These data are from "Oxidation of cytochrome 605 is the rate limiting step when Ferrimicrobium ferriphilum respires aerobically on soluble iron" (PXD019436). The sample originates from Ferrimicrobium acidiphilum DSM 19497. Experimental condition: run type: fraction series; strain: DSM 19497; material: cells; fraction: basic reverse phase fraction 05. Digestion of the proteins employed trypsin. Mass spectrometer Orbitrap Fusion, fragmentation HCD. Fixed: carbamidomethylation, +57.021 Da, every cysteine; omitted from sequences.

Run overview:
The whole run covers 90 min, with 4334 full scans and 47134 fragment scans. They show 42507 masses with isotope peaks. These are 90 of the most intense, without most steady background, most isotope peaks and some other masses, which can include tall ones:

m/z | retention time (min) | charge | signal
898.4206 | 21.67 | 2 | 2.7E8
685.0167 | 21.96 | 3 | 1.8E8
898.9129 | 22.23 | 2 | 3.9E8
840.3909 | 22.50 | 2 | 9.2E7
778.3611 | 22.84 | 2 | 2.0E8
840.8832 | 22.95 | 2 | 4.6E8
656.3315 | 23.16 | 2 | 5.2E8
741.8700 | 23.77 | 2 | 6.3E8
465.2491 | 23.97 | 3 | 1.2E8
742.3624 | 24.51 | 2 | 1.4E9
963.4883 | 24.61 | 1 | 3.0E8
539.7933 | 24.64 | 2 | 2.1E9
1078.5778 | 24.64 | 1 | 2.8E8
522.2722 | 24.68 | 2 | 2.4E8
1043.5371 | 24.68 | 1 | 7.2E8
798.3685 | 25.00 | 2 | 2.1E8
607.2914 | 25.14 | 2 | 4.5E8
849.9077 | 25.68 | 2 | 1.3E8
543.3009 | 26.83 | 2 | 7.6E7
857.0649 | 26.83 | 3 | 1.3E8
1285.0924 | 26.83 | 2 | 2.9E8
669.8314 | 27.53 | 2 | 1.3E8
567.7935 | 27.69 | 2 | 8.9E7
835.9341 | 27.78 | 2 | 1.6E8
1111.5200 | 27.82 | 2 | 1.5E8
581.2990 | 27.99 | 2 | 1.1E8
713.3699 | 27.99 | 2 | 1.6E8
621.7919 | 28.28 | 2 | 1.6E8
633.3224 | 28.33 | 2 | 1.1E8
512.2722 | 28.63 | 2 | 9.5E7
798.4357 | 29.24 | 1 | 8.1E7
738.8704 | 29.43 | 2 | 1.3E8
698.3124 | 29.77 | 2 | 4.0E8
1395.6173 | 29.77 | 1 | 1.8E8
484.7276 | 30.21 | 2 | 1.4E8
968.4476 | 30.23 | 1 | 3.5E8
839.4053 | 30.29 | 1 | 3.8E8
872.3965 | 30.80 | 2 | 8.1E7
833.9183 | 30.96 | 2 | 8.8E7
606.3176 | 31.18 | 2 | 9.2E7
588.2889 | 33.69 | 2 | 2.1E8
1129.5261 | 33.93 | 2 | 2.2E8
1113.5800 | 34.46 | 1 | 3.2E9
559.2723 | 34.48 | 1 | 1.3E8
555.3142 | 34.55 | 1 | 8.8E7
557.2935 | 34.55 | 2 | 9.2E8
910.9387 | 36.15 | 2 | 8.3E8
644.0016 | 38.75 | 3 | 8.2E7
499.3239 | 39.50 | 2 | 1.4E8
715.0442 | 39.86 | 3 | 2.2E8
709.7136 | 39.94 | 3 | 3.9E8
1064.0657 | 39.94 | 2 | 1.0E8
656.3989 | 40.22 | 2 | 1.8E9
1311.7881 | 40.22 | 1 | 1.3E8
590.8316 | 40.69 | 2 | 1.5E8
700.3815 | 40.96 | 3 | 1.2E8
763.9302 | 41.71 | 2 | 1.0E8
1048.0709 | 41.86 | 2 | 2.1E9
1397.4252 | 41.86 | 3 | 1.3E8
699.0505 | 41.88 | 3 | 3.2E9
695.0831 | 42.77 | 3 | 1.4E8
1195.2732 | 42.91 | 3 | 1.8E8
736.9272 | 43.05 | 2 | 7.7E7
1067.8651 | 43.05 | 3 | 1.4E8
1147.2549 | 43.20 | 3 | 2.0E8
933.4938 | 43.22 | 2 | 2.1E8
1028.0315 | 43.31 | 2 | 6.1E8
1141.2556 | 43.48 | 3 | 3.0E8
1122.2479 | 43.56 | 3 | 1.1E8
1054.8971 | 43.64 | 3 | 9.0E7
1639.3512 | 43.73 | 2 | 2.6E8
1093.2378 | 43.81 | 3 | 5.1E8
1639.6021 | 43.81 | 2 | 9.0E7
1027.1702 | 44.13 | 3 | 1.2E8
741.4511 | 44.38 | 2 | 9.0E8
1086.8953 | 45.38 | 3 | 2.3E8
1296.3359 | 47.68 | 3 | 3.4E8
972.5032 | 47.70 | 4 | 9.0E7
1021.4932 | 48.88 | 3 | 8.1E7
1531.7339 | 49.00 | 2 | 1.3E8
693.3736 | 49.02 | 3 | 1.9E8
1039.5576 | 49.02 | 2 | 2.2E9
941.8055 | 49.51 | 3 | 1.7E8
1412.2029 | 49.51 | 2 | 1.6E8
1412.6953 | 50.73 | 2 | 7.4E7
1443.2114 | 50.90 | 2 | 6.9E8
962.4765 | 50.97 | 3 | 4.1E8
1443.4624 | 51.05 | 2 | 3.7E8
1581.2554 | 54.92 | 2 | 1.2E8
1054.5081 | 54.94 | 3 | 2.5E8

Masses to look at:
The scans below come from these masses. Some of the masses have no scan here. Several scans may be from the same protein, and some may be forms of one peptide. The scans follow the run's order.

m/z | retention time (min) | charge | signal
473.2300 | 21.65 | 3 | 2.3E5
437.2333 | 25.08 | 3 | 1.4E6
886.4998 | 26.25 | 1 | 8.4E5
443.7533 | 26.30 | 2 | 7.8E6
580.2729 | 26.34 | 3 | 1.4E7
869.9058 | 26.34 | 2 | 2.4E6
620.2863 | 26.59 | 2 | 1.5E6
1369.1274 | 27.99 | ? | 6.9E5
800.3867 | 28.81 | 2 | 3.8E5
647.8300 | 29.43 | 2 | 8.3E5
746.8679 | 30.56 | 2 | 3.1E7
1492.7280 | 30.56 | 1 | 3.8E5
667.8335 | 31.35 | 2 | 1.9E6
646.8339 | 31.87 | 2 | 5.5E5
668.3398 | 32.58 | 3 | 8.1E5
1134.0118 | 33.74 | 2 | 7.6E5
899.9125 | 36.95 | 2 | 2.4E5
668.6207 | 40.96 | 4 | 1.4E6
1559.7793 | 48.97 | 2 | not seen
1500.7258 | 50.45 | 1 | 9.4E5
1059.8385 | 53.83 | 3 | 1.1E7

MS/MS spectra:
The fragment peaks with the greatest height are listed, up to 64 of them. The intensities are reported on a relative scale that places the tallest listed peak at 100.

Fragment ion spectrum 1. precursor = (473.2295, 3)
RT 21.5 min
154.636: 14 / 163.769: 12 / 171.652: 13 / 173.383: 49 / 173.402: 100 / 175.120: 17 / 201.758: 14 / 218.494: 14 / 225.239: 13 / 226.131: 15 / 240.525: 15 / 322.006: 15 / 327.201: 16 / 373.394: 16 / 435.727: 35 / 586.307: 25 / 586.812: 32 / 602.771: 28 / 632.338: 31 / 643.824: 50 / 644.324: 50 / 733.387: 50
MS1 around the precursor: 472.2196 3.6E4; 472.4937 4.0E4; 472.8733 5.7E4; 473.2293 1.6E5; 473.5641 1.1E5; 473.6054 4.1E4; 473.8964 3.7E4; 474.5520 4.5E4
Best hit: MDTSLHTGTAVER
Assignment confidence: secure, 99%
Fragment ions:
mz,ion
175.12,y(1)
435.73,y(8)++
586.31,y(11)++
586.81,y(11)++ 13C
632.34,y(6)
643.82,y(12)++
644.32,y(12)++ 13C
733.39,y(7)

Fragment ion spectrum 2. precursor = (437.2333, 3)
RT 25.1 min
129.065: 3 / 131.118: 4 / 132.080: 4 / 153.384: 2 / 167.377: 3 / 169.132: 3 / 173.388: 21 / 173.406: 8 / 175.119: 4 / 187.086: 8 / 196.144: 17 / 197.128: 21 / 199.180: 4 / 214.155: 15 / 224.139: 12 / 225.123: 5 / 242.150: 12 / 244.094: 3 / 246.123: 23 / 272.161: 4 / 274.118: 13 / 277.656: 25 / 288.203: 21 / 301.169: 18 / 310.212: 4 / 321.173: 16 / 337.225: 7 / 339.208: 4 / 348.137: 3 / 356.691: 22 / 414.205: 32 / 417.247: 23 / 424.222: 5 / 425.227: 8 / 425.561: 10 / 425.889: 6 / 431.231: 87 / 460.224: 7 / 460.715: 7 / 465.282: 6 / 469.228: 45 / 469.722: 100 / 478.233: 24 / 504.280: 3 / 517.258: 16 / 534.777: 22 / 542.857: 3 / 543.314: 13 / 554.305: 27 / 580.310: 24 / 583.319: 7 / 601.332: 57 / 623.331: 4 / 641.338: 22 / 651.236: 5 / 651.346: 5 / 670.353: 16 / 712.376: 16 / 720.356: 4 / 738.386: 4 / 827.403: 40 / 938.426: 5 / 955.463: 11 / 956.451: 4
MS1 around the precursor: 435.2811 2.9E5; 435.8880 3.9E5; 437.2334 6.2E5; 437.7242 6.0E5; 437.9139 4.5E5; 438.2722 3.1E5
Best hit: QLIQDASHELR
Assignment confidence: secure, 99%
Fragment ions:
mz,ion
175.12,y(1)
214.16,a(2)
224.14,b(2)-H2O
225.12,b(2)-NH3
242.15,b(2)
244.09,internal QD
277.66,y(4)++
288.20,y(2)
321.17,y(5)++
337.23,b(3)-H2O
356.69,y(6)++
414.21,y(7)++
417.25,y(3)
431.23,precursor-H2O+++
465.28,b(4)-H2O
469.23,y(8)-H2O++
469.72,y(8)-NH3++
478.23,y(8)++
534.78,y(9)++
554.31,y(4)
580.31,b(5)-H2O
623.33,y(5)-H2O
641.34,y(5)
651.35,b(6)-H2O
712.38,y(6)
738.39,b(7)-H2O
827.40,y(7)
938.43,y(8)-NH3
955.46,y(8)

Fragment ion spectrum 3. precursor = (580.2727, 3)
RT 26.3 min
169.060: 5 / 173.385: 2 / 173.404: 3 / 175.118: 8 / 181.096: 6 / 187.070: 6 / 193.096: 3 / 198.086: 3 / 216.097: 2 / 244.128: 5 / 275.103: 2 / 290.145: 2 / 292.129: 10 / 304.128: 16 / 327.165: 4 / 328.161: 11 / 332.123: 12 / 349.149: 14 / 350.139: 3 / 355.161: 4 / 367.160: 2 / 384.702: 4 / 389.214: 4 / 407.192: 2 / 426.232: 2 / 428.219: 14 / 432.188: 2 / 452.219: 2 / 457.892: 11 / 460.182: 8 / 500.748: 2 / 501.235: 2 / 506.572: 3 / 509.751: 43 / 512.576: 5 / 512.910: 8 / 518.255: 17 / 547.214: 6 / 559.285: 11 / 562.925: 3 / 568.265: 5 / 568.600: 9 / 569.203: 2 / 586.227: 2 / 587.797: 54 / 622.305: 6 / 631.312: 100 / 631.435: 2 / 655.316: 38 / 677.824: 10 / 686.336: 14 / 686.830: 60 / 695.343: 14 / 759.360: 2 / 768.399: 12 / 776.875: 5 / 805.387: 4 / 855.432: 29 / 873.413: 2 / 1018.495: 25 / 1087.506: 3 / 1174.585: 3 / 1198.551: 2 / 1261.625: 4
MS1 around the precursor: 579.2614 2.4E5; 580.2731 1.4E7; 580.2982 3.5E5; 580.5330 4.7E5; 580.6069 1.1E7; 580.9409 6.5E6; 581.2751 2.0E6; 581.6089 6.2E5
Best hit: EGYQSGVYSIHEVDR
Assignment confidence: secure, 99%
Fragment ions:
mz,ion
169.06,b(2)-H2O
175.12,y(1)
187.07,b(2)
198.09,internal QS-H2O
216.10,internal QS
244.13,internal SGV
290.15,y(2)
292.13,internal YQ
328.16,y(5)++
332.12,b(3)-H2O
349.15,internal GYQ
350.14,b(3)
384.70,y(6)++
389.21,y(3)
407.19,internal SGVY
428.22,y(7)++
460.18,b(4)-H2O
500.75,y(8)-H2O++
501.24,y(4)-NH3
509.75,y(8)++
518.26,y(4)
547.21,b(5)-H2O
559.29,y(9)++
587.80,y(10)++
622.31,y(11)-H2O++
631.31,y(11)++
655.32,y(5)
686.34,y(12)-H2O++
686.83,y(12)-NH3++
695.34,y(12)++
768.40,y(6)
776.88,y(13)++
805.39,y(14)++
855.43,y(7)
1018.50,y(8)
1174.59,y(10)
1261.63,y(11)

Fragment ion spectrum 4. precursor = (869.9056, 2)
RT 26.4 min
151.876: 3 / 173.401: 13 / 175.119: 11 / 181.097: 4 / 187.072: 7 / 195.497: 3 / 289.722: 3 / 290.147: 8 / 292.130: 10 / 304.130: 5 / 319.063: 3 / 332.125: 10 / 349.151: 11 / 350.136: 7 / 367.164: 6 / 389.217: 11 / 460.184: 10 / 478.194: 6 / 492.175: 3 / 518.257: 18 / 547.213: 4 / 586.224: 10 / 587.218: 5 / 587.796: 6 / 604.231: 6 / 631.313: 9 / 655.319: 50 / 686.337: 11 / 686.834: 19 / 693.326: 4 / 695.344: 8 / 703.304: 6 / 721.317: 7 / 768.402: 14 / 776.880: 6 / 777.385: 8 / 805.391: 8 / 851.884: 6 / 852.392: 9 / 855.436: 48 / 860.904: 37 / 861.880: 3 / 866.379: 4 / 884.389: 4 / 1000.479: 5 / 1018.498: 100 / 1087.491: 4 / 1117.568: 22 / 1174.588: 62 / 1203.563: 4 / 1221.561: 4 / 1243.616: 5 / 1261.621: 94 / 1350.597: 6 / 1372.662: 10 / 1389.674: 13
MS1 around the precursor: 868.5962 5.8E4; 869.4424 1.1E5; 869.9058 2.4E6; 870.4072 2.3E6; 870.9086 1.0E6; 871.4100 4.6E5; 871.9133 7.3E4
Same neutral mass as scan 3, in a different charge state and at about the same time. Shared peaks include that scan's y(8), y(10), y(10)++, y(11), y(11)++, y(12)++, y(13)++ and y(14)++.
Best hit: EGYQSGVYSIHEVDR
Assignment confidence: secure, 99%
Fragment ions:
mz,ion
175.12,y(1)
187.07,b(2)
290.15,y(2)
292.13,internal YQ
332.13,b(3)-H2O
349.15,internal GYQ
350.14,b(3)
389.22,y(3)
460.18,b(4)-H2O
478.19,b(4)
518.26,y(4)
547.21,b(5)-H2O
587.80,y(10)++
604.23,b(6)-H2O
631.31,y(11)++
655.32,y(5)
686.34,y(12)-H2O++
686.83,y(12)-NH3++
693.33,a(7)
695.34,y(12)++
703.30,b(7)-H2O
721.32,b(7)
768.40,y(6)
776.88,y(13)++
777.39,y(13)++ 13C
805.39,y(14)++
855.44,y(7)
860.90,precursor-H2O++
866.38,b(8)-H2O
884.39,b(8)
1000.48,y(8)-H2O
1018.50,y(8)
1117.57,y(9)
1174.59,y(10)
1221.56,b(11)
1243.62,y(11)-H2O
1261.62,y(11)
1350.60,b(12)
1372.66,y(12)-NH3
1389.67,y(12)

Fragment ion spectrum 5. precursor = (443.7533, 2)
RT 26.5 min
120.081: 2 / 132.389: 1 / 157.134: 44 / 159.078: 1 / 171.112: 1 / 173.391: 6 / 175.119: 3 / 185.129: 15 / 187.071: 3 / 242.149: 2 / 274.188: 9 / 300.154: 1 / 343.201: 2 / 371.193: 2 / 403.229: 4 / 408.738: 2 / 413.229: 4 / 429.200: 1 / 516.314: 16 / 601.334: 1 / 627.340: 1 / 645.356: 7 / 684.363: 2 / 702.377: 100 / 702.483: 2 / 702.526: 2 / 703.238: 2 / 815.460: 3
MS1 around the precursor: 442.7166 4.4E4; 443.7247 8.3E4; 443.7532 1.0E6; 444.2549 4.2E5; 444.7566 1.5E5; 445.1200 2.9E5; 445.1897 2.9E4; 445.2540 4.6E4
Best hit: ALGEIEVR
Assignment confidence: secure, 99%
Fragment ions:
mz,ion
157.13,a(2)
159.08,internal GE-CO
171.11,internal LG
175.12,y(1)
185.13,b(2)
187.07,internal GE
242.15,b(3)
274.19,y(2)
300.15,internal LGE
371.19,b(4)
403.23,y(3)
429.20,internal GEIE
516.31,y(4)
627.34,y(5)-H2O
645.36,y(5)
684.36,y(6)-H2O
702.38,y(6)
815.46,y(7)

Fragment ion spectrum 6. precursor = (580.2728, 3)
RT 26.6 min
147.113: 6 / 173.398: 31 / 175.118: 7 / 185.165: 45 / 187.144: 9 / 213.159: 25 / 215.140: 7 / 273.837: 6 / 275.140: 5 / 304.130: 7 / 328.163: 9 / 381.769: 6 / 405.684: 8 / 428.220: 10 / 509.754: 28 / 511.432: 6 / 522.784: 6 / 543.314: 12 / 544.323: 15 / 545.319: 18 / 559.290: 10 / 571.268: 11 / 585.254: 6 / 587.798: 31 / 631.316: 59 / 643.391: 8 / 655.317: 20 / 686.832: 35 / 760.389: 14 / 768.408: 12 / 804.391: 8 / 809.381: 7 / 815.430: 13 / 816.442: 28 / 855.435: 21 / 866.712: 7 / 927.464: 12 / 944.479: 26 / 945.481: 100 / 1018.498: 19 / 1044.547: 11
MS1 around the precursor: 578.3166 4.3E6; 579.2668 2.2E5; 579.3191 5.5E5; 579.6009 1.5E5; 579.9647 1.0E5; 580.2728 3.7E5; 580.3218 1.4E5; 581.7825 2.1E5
Same neutral mass as scan 4, in a different charge state and at about the same time. The peaks in common include scan 4's y(1), y(5), y(6), y(7), y(8), y(10)++ and y(11)++.
Best hit: EGYQSGVYSIHEVDR
Assignment confidence: secure, 99%
Fragment ions:
mz,ion
175.12,y(1)
328.16,y(5)++
428.22,y(7)++
509.75,y(8)++
559.29,y(9)++
587.80,y(10)++
631.32,y(11)++
655.32,y(5)
686.83,y(12)-NH3++
768.41,y(6)
855.44,y(7)
1018.50,y(8)

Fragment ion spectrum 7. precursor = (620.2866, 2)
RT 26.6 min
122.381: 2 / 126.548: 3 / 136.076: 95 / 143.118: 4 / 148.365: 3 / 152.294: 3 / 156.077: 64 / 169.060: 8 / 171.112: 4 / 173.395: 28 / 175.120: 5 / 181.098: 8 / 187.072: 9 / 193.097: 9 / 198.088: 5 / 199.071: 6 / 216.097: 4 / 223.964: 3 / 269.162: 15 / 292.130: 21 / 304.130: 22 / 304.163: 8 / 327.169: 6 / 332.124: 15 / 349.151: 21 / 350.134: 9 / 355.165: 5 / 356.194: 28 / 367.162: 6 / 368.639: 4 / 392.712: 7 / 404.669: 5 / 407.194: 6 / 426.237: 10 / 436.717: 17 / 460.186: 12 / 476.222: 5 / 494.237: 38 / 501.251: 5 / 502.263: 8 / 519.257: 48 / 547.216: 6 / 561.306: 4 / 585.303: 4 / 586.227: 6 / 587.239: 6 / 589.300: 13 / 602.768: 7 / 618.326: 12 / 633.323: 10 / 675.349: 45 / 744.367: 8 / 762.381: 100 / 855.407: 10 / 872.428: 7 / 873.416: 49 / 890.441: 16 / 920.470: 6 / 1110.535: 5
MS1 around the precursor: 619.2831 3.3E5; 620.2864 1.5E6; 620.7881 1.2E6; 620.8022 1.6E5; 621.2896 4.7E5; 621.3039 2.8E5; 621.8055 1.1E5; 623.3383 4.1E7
Against scan 3, this peptide measures about 499.24 Da lighter. The peaks in common include that scan's b(2) and b(3). Shifted by that mass: scan 3's y(5) to 156.08 (y(1) here), y(6) to 269.16 (y(2) here), y(7) to 356.19 (y(3) here), y(8) to 519.26 (y(4) here), y(10) to 675.35 (y(6) here).
Best hit: EGYQSGVYSIH
Assignment confidence: secure, 99%
Fragment ions:
mz,ion
136.08,imm(Y)
156.08,y(1)
169.06,b(2)-H2O
187.07,b(2)
198.09,internal QS-H2O
216.10,internal QS
269.16,y(2)
292.13,internal YQ
332.12,b(3)-H2O
349.15,internal GYQ
350.13,b(3)
356.19,y(3)
407.19,internal SGVY
436.72,y(8)-H2O++
460.19,b(4)-H2O
501.25,y(4)-H2O
519.26,y(4)
547.22,b(5)-H2O
618.33,y(5)
675.35,y(6)
744.37,y(7)-H2O
762.38,y(7)
872.43,y(8)-H2O
873.42,y(8)-NH3
890.44,y(8)
1110.54,y(10)

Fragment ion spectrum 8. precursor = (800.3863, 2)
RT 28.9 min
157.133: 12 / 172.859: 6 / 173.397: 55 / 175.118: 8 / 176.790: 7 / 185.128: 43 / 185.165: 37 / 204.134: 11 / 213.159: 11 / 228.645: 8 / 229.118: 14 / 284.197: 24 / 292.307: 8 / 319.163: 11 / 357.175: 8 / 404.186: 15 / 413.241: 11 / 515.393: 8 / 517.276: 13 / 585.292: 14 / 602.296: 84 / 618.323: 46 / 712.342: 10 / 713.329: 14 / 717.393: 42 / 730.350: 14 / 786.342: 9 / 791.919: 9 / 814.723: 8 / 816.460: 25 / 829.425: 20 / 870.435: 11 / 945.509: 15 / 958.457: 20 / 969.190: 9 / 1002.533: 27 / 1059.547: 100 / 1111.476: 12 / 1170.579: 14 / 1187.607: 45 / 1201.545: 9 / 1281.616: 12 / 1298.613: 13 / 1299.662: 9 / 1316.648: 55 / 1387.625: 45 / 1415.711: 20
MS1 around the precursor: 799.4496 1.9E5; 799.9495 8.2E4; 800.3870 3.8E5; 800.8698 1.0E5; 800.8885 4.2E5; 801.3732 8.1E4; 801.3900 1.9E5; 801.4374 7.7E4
Best hit: IVGEN[Deamidated]QQ[Deamidated]VQPWDGK
Assignment confidence: uncertain, 50%
Other possibilities: IVGENQ[Deamidated]Q[Deamidated]VQPWDGK - uncertain, 45%
The peaks do not settle the modification site.
Fragment ions, taking the likeliest candidate:
mz,ion
185.17,a(2)
204.13,y(2)
213.16,b(2)
319.16,y(3)
602.30,y(5)
712.34,y(6)-H2O
713.33,y(6)-NH3
730.35,y(6)
829.43,y(7)
870.44,b(8)
958.46,y(8)
1201.55,y(10)
1281.62,b(11)
1387.63,y(12)

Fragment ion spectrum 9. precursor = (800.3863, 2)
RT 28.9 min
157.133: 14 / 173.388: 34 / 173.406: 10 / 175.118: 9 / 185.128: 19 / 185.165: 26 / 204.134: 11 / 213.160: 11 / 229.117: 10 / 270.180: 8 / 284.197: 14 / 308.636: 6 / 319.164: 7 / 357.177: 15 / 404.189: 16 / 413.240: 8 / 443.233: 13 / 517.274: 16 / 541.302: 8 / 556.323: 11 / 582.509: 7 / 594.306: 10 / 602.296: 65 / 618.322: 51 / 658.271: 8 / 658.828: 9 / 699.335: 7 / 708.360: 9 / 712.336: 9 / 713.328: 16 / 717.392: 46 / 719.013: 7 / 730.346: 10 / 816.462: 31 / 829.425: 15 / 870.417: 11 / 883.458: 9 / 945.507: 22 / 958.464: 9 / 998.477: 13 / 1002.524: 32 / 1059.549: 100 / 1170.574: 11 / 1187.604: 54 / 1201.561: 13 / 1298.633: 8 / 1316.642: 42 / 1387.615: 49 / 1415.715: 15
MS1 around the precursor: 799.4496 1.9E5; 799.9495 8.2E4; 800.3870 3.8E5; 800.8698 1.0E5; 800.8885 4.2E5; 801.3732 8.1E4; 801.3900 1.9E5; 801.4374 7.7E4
Best hit: IVGEN[Deamidated]QQ[Deamidated]VQPWDGK
Assignment confidence: uncertain, 50%
Other possibilities: IVGENQ[Deamidated]Q[Deamidated]VQPWDGK - uncertain, 50%
The peaks do not settle the modification site.
Fragment ions, taking the likeliest candidate:
mz,ion
185.17,a(2)
204.13,y(2)
213.16,b(2)
270.18,b(3)
319.16,y(3)
357.18,internal QQ[Deamidated]V
602.30,y(5)
712.34,y(6)-H2O
713.33,y(6)-NH3
730.35,y(6)
829.43,y(7)
870.42,b(8)
958.46,y(8)
998.48,b(9)
1201.56,y(10)
1387.62,y(12)

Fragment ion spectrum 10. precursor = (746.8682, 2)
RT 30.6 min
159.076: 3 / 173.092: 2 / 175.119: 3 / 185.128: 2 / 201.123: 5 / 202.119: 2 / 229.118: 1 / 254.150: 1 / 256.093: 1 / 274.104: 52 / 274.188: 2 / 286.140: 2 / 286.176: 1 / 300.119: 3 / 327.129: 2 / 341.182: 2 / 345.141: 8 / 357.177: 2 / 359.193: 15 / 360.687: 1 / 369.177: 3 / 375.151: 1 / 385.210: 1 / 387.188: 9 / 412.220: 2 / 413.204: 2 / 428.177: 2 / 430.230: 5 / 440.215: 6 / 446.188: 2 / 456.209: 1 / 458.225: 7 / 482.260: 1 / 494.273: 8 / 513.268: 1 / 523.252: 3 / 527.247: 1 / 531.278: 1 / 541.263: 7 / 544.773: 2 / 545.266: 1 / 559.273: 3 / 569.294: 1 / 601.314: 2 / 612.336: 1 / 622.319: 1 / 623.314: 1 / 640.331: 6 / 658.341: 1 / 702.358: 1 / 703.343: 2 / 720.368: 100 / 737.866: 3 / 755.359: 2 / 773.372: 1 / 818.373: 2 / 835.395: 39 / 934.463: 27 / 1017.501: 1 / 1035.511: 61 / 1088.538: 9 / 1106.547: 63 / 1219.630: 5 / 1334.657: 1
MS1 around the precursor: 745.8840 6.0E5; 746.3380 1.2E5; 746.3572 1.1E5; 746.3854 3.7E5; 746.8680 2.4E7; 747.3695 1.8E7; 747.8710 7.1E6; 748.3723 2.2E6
Best hit: TGDIATVDPEGYVR
Assignment confidence: secure, 99%
Fragment ions:
mz,ion
159.08,b(2)
173.09,internal AT
175.12,y(1)
185.13,internal IA
201.12,internal TV
229.12,internal DI
256.09,b(3)-H2O
274.10,b(3)
274.19,y(2)
286.14,internal GDI
286.18,internal IAT
357.18,internal GDIA
359.19,a(4)
369.18,b(4)-H2O
387.19,b(4)
413.20,internal TVDP
430.23,a(5)
440.22,b(5)-H2O
458.23,b(5)
494.27,y(4)
531.28,a(6)
541.26,b(6)-H2O
544.77,y(10)-H2O++
545.27,y(10)-NH3++
559.27,b(6)
601.31,y(11)-H2O++
623.31,y(5)
640.33,b(7)-H2O
658.34,b(7)
702.36,y(6)-H2O
703.34,y(6)-NH3
720.37,y(6)
737.87,precursor-H2O++
755.36,b(8)-H2O
773.37,b(8)
818.37,y(7)-NH3
835.40,y(7)
934.46,y(8)
1017.50,y(9)-H2O
1035.51,y(9)
1088.54,y(10)-H2O
1106.55,y(10)
1219.63,y(11)
1334.66,y(12)

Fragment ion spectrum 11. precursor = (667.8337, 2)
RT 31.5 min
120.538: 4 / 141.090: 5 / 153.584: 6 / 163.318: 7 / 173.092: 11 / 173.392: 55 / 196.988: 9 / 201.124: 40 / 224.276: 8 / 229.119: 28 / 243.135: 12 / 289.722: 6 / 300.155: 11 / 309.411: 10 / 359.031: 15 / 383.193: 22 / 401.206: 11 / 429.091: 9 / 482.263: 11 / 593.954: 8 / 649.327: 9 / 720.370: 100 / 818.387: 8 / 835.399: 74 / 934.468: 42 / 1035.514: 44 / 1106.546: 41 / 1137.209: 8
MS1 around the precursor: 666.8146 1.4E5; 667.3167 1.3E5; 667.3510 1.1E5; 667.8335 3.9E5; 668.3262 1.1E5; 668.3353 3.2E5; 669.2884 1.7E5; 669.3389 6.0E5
Relative to scan 10, the neutral mass is about 158.07 Da lighter. Recurring here: that scan's y(6), y(7), y(8), y(9) and y(10). Moved by the same mass: scan 10's b(4) to 229.12 (b(2) here), b(5) to 300.16 (b(3) here), b(6) to 401.21 (b(4) here).
Best hit: DIATVDPEGYVR
Assignment confidence: probable, 90%
Fragment ions:
mz,ion
173.09,internal AT
201.12,a(2)
229.12,b(2)
300.16,b(3)
383.19,b(4)-H2O
401.21,b(4)
482.26,b(5)-H2O
720.37,y(6)
835.40,y(7)
934.47,y(8)
1035.51,y(9)
1106.55,y(10)

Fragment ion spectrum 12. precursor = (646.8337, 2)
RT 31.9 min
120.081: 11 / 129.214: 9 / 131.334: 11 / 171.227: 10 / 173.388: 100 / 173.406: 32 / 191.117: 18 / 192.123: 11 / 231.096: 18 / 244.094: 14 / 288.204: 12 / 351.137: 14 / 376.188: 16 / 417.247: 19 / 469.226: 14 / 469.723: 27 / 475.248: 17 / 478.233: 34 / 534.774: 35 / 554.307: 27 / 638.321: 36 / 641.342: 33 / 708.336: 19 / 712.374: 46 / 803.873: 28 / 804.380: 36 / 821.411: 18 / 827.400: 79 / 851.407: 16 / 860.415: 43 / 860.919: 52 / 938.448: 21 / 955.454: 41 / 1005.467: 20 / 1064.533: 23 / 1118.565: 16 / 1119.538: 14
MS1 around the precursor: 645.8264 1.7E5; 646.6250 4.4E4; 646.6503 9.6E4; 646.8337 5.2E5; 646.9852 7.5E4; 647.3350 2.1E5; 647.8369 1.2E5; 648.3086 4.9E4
Relative to scan 2, this peptide measures about 17.03 Da lighter. Recurring here: that scan's y(3), y(4), y(5), y(6), y(7), y(8), y(8)++ and y(9)++.
Best hit: [Gln->pyro-Glu]-QLIQDASHELR
Assignment confidence: secure, 99%
Fragment ions:
mz,ion
244.09,internal QD
288.20,y(2)
417.25,y(3)
469.23,y(8)-H2O++
469.72,y(8)-NH3++
478.23,y(8)++
534.77,y(9)++
554.31,y(4)
638.32,precursor-NH3++
641.34,y(5)
712.37,y(6)
827.40,y(7)
938.45,y(8)-NH3
955.45,y(8)
1005.47,b(9)
1118.57,b(10)

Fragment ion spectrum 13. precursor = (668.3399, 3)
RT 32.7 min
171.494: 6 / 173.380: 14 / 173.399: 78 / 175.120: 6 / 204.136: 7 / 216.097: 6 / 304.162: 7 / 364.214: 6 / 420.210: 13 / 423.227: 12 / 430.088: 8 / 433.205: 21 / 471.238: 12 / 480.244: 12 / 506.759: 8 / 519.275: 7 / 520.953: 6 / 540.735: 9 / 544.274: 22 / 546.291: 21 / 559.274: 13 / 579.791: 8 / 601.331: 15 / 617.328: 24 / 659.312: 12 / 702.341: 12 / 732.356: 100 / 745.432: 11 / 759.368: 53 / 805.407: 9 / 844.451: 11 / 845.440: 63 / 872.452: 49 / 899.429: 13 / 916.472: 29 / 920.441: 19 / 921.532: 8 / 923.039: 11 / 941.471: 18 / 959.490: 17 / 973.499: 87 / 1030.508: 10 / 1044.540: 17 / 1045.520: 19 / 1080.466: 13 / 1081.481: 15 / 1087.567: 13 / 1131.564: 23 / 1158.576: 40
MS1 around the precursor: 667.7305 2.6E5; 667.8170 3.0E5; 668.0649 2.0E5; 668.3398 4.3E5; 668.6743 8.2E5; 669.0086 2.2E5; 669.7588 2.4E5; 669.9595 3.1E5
Best hit: SRLESEGISAGALDAIEER
Assignment confidence: secure, 99%
Fragment ions:
mz,ion
175.12,y(1)
216.10,internal SAG
304.16,y(2)
423.23,y(7)++
433.21,y(3)
471.24,b(9)-H2O++
480.24,b(9)++
506.76,b(10)-H2O++
544.27,b(11)++
546.29,y(4)
579.79,b(12)++
617.33,y(5)
702.34,b(6)
732.36,y(6)
759.37,b(7)
844.45,a(8)
845.44,y(7)
872.45,b(8)
916.47,y(8)
941.47,b(9)-H2O
959.49,b(9)
973.50,y(9)
1030.51,b(10)
1044.54,y(10)
1131.56,y(11)
1158.58,b(12)

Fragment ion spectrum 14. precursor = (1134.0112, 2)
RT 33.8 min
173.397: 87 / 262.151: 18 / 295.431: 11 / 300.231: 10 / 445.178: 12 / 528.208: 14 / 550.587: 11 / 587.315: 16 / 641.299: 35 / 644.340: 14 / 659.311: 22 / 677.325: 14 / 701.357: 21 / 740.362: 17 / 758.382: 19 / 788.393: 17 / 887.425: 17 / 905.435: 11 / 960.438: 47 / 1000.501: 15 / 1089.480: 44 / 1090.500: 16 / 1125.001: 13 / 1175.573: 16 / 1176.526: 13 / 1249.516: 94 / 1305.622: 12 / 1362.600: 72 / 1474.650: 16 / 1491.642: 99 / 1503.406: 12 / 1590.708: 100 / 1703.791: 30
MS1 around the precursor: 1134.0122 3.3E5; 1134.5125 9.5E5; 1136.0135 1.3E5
Best hit: EMTTTIVELCEGDSGGPEVSR
Assignment confidence: secure, 99%
Fragment ions:
mz,ion
262.15,y(2)
445.18,b(4)-H2O
587.32,y(5)
644.34,y(6)
659.31,b(6)-H2O
677.33,b(6)
701.36,y(7)
758.38,b(7)-H2O
788.39,y(8)
887.43,b(8)-H2O
905.44,b(8)
960.44,y(10)
1000.50,b(9)-H2O
1089.48,y(11)
1125.00,precursor-H2O++
1249.52,y(12)
1362.60,y(13)
1491.64,y(14)
1590.71,y(15)
1703.79,y(16)

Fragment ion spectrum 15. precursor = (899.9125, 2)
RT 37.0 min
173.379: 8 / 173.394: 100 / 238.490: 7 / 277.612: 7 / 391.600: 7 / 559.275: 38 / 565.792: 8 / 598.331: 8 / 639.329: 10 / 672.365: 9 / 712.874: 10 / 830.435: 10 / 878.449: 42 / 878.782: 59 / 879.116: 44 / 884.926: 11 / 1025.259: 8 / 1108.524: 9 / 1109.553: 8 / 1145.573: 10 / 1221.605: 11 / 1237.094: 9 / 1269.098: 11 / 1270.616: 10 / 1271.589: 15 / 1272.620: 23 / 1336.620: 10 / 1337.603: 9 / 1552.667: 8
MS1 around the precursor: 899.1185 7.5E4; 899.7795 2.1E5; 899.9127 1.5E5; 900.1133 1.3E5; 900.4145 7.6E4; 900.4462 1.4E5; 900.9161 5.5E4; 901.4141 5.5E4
Best hit: ARDIAADM[Oxidation]TFLDLEDS
Assignment confidence: favoured, 70%
Fragment ions:
mz,ion
598.33,b(6)
1108.52,b(10)
1221.61,b(11)
1272.62,b(12)-CH4SO
1336.62,b(12)

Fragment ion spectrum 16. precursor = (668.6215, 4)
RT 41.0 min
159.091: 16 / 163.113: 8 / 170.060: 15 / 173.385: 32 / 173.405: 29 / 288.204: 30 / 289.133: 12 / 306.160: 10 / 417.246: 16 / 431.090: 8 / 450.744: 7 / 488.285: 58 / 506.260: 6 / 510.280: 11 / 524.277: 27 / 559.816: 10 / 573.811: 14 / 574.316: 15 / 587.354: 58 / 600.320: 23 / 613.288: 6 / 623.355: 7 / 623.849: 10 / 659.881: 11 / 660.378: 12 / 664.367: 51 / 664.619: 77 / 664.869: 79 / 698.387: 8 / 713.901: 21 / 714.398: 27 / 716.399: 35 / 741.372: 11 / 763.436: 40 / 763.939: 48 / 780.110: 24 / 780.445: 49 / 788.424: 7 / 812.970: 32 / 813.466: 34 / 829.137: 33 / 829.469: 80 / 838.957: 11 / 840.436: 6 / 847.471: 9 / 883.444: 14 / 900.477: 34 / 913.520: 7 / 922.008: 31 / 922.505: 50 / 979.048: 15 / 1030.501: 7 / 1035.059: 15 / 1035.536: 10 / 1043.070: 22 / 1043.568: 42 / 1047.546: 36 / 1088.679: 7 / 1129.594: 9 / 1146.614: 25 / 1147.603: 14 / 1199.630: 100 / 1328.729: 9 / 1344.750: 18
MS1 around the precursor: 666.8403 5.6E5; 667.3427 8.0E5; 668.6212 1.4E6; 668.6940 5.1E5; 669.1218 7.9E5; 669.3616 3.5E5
Best hit: WFERPLAFVVVKPGTDLEVAELR
Assignment confidence: secure, 99%
Fragment ions:
mz,ion
159.09,imm(W)
288.20,y(2)
306.16,a(2)
417.25,y(3)
450.74,b(7)++
488.29,y(4)
524.28,b(8)++
573.81,b(9)++
574.32,b(9)++ 13C
587.35,y(5)
600.32,y(11)++
613.29,internal PGTDLE
664.37,y(12)++
664.87,y(12)++ 13C
698.39,y(6)-H2O
713.90,y(13)++
714.40,y(13)++ 13C
716.40,y(6)
763.44,y(14)++
763.94,y(14)++ 13C
780.11,y(21)+++
780.45,y(21)+++ 13C
812.97,y(15)++
813.47,y(15)++ 13C
829.14,y(22)+++
829.47,y(22)+++ 13C
883.44,b(7)-NH3
900.48,b(7)
922.01,b(16)++
922.51,b(16)++ 13C
1043.07,b(18)++
1043.57,b(18)++ 13C
1047.55,b(8)
1129.59,b(9)-NH3
1146.61,b(9)
1199.63,y(11)
1344.75,b(11)

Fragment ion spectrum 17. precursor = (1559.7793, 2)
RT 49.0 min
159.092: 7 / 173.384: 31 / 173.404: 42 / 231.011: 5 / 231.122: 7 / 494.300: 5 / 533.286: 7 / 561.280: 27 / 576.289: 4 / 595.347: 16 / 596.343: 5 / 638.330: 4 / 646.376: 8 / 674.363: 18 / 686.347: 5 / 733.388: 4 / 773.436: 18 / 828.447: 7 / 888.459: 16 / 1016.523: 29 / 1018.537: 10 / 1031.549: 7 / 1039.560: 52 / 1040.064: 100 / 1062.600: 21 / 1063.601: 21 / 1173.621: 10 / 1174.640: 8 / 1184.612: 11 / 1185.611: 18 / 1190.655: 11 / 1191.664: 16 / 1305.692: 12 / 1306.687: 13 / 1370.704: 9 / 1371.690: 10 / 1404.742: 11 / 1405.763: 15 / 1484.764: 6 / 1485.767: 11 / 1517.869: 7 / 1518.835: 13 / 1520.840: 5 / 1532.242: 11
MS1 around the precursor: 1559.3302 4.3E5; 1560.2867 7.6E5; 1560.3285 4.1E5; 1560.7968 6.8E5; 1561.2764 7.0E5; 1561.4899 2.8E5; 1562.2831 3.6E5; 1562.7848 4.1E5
Best hit: no confident match

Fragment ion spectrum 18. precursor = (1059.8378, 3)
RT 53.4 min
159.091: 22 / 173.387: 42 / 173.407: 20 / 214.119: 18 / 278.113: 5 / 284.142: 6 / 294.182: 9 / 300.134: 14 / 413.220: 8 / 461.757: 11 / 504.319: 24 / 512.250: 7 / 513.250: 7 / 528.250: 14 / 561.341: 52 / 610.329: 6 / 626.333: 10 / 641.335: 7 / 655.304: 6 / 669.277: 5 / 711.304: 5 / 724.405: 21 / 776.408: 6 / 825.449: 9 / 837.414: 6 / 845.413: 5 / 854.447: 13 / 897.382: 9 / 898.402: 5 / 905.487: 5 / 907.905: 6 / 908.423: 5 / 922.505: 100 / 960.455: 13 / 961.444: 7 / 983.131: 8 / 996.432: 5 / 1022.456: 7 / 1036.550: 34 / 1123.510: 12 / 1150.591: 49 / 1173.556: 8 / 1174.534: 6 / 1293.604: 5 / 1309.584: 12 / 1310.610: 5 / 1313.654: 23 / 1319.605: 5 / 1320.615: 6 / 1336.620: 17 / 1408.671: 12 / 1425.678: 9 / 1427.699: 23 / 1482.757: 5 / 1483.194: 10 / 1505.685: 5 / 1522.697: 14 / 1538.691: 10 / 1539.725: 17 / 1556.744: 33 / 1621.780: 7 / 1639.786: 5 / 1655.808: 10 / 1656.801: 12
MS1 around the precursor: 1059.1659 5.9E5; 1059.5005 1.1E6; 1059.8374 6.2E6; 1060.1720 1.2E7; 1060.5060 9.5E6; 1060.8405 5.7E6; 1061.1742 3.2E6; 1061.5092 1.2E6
Best hit: not identified

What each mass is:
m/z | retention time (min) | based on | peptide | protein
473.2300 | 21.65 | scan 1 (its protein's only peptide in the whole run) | MDTSLHTGTAVER | hipB (rests on one peptide)
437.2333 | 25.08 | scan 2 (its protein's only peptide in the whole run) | QLIQDASHELR | mprB (rests on one peptide)
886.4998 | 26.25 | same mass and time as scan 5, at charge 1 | ALGEIEVR | Long-chain-fatty-acid--CoA ligase (A0A0D8FRX7)
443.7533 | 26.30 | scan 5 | ALGEIEVR | Long-chain-fatty-acid--CoA ligase (A0A0D8FRX7)
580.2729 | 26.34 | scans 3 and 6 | EGYQSGVYSIHEVDR | Long-chain-fatty-acid--CoA ligase (A0A0D8FRX7)
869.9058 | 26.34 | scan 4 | EGYQSGVYSIHEVDR | Long-chain-fatty-acid--CoA ligase (A0A0D8FRX7)
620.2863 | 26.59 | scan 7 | EGYQSGVYSIH | Long-chain-fatty-acid--CoA ligase (A0A0D8FRX7)
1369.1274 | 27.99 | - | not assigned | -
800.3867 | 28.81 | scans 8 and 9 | IVGEN[Deamidated]QQ[Deamidated]VQPWDGK (site uncertain) | Long-chain-fatty-acid--CoA ligase (A0A0D8FRX7)
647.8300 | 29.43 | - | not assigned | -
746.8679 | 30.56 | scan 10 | TGDIATVDPEGYVR | Long-chain-fatty-acid--CoA ligase (A0A0D8FRX7)
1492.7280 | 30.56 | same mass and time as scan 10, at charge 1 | TGDIATVDPEGYVR | Long-chain-fatty-acid--CoA ligase (A0A0D8FRX7)
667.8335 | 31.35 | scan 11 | DIATVDPEGYVR | Long-chain-fatty-acid--CoA ligase (A0A0D8FRX7)
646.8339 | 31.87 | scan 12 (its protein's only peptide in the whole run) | [Gln->pyro-Glu]-QLIQDASHELR | mprB (rests on one peptide)
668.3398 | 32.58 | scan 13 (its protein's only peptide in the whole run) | SRLESEGISAGALDAIEER | acoA2 (rests on one peptide)
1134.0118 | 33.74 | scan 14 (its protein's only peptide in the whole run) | EMTTTIVELCEGDSGGPEVSR | CYTH domain protein (A0A0D8FXK1) (rests on one peptide)
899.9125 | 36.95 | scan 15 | ARDIAADM[Oxidation]TFLDLEDS (uncertain) | mcl1, if the peptide is right
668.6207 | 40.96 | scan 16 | WFERPLAFVVVKPGTDLEVAELR | Long-chain-fatty-acid--CoA ligase (A0A0D8FRX7)
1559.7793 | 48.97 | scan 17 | not assigned | -
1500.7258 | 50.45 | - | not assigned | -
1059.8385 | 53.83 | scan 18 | not assigned | -

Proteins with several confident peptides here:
- Scans 3, 4, 5, 6, 7, 8, 9, 10, 11 and 16: 7 peptides of Long-chain-fatty-acid--CoA ligase (FEAC_23600, A0A0D8FRX7). These scans cover residues 377-398, 422-435, 479-501 and 538-552 of its 557 residues.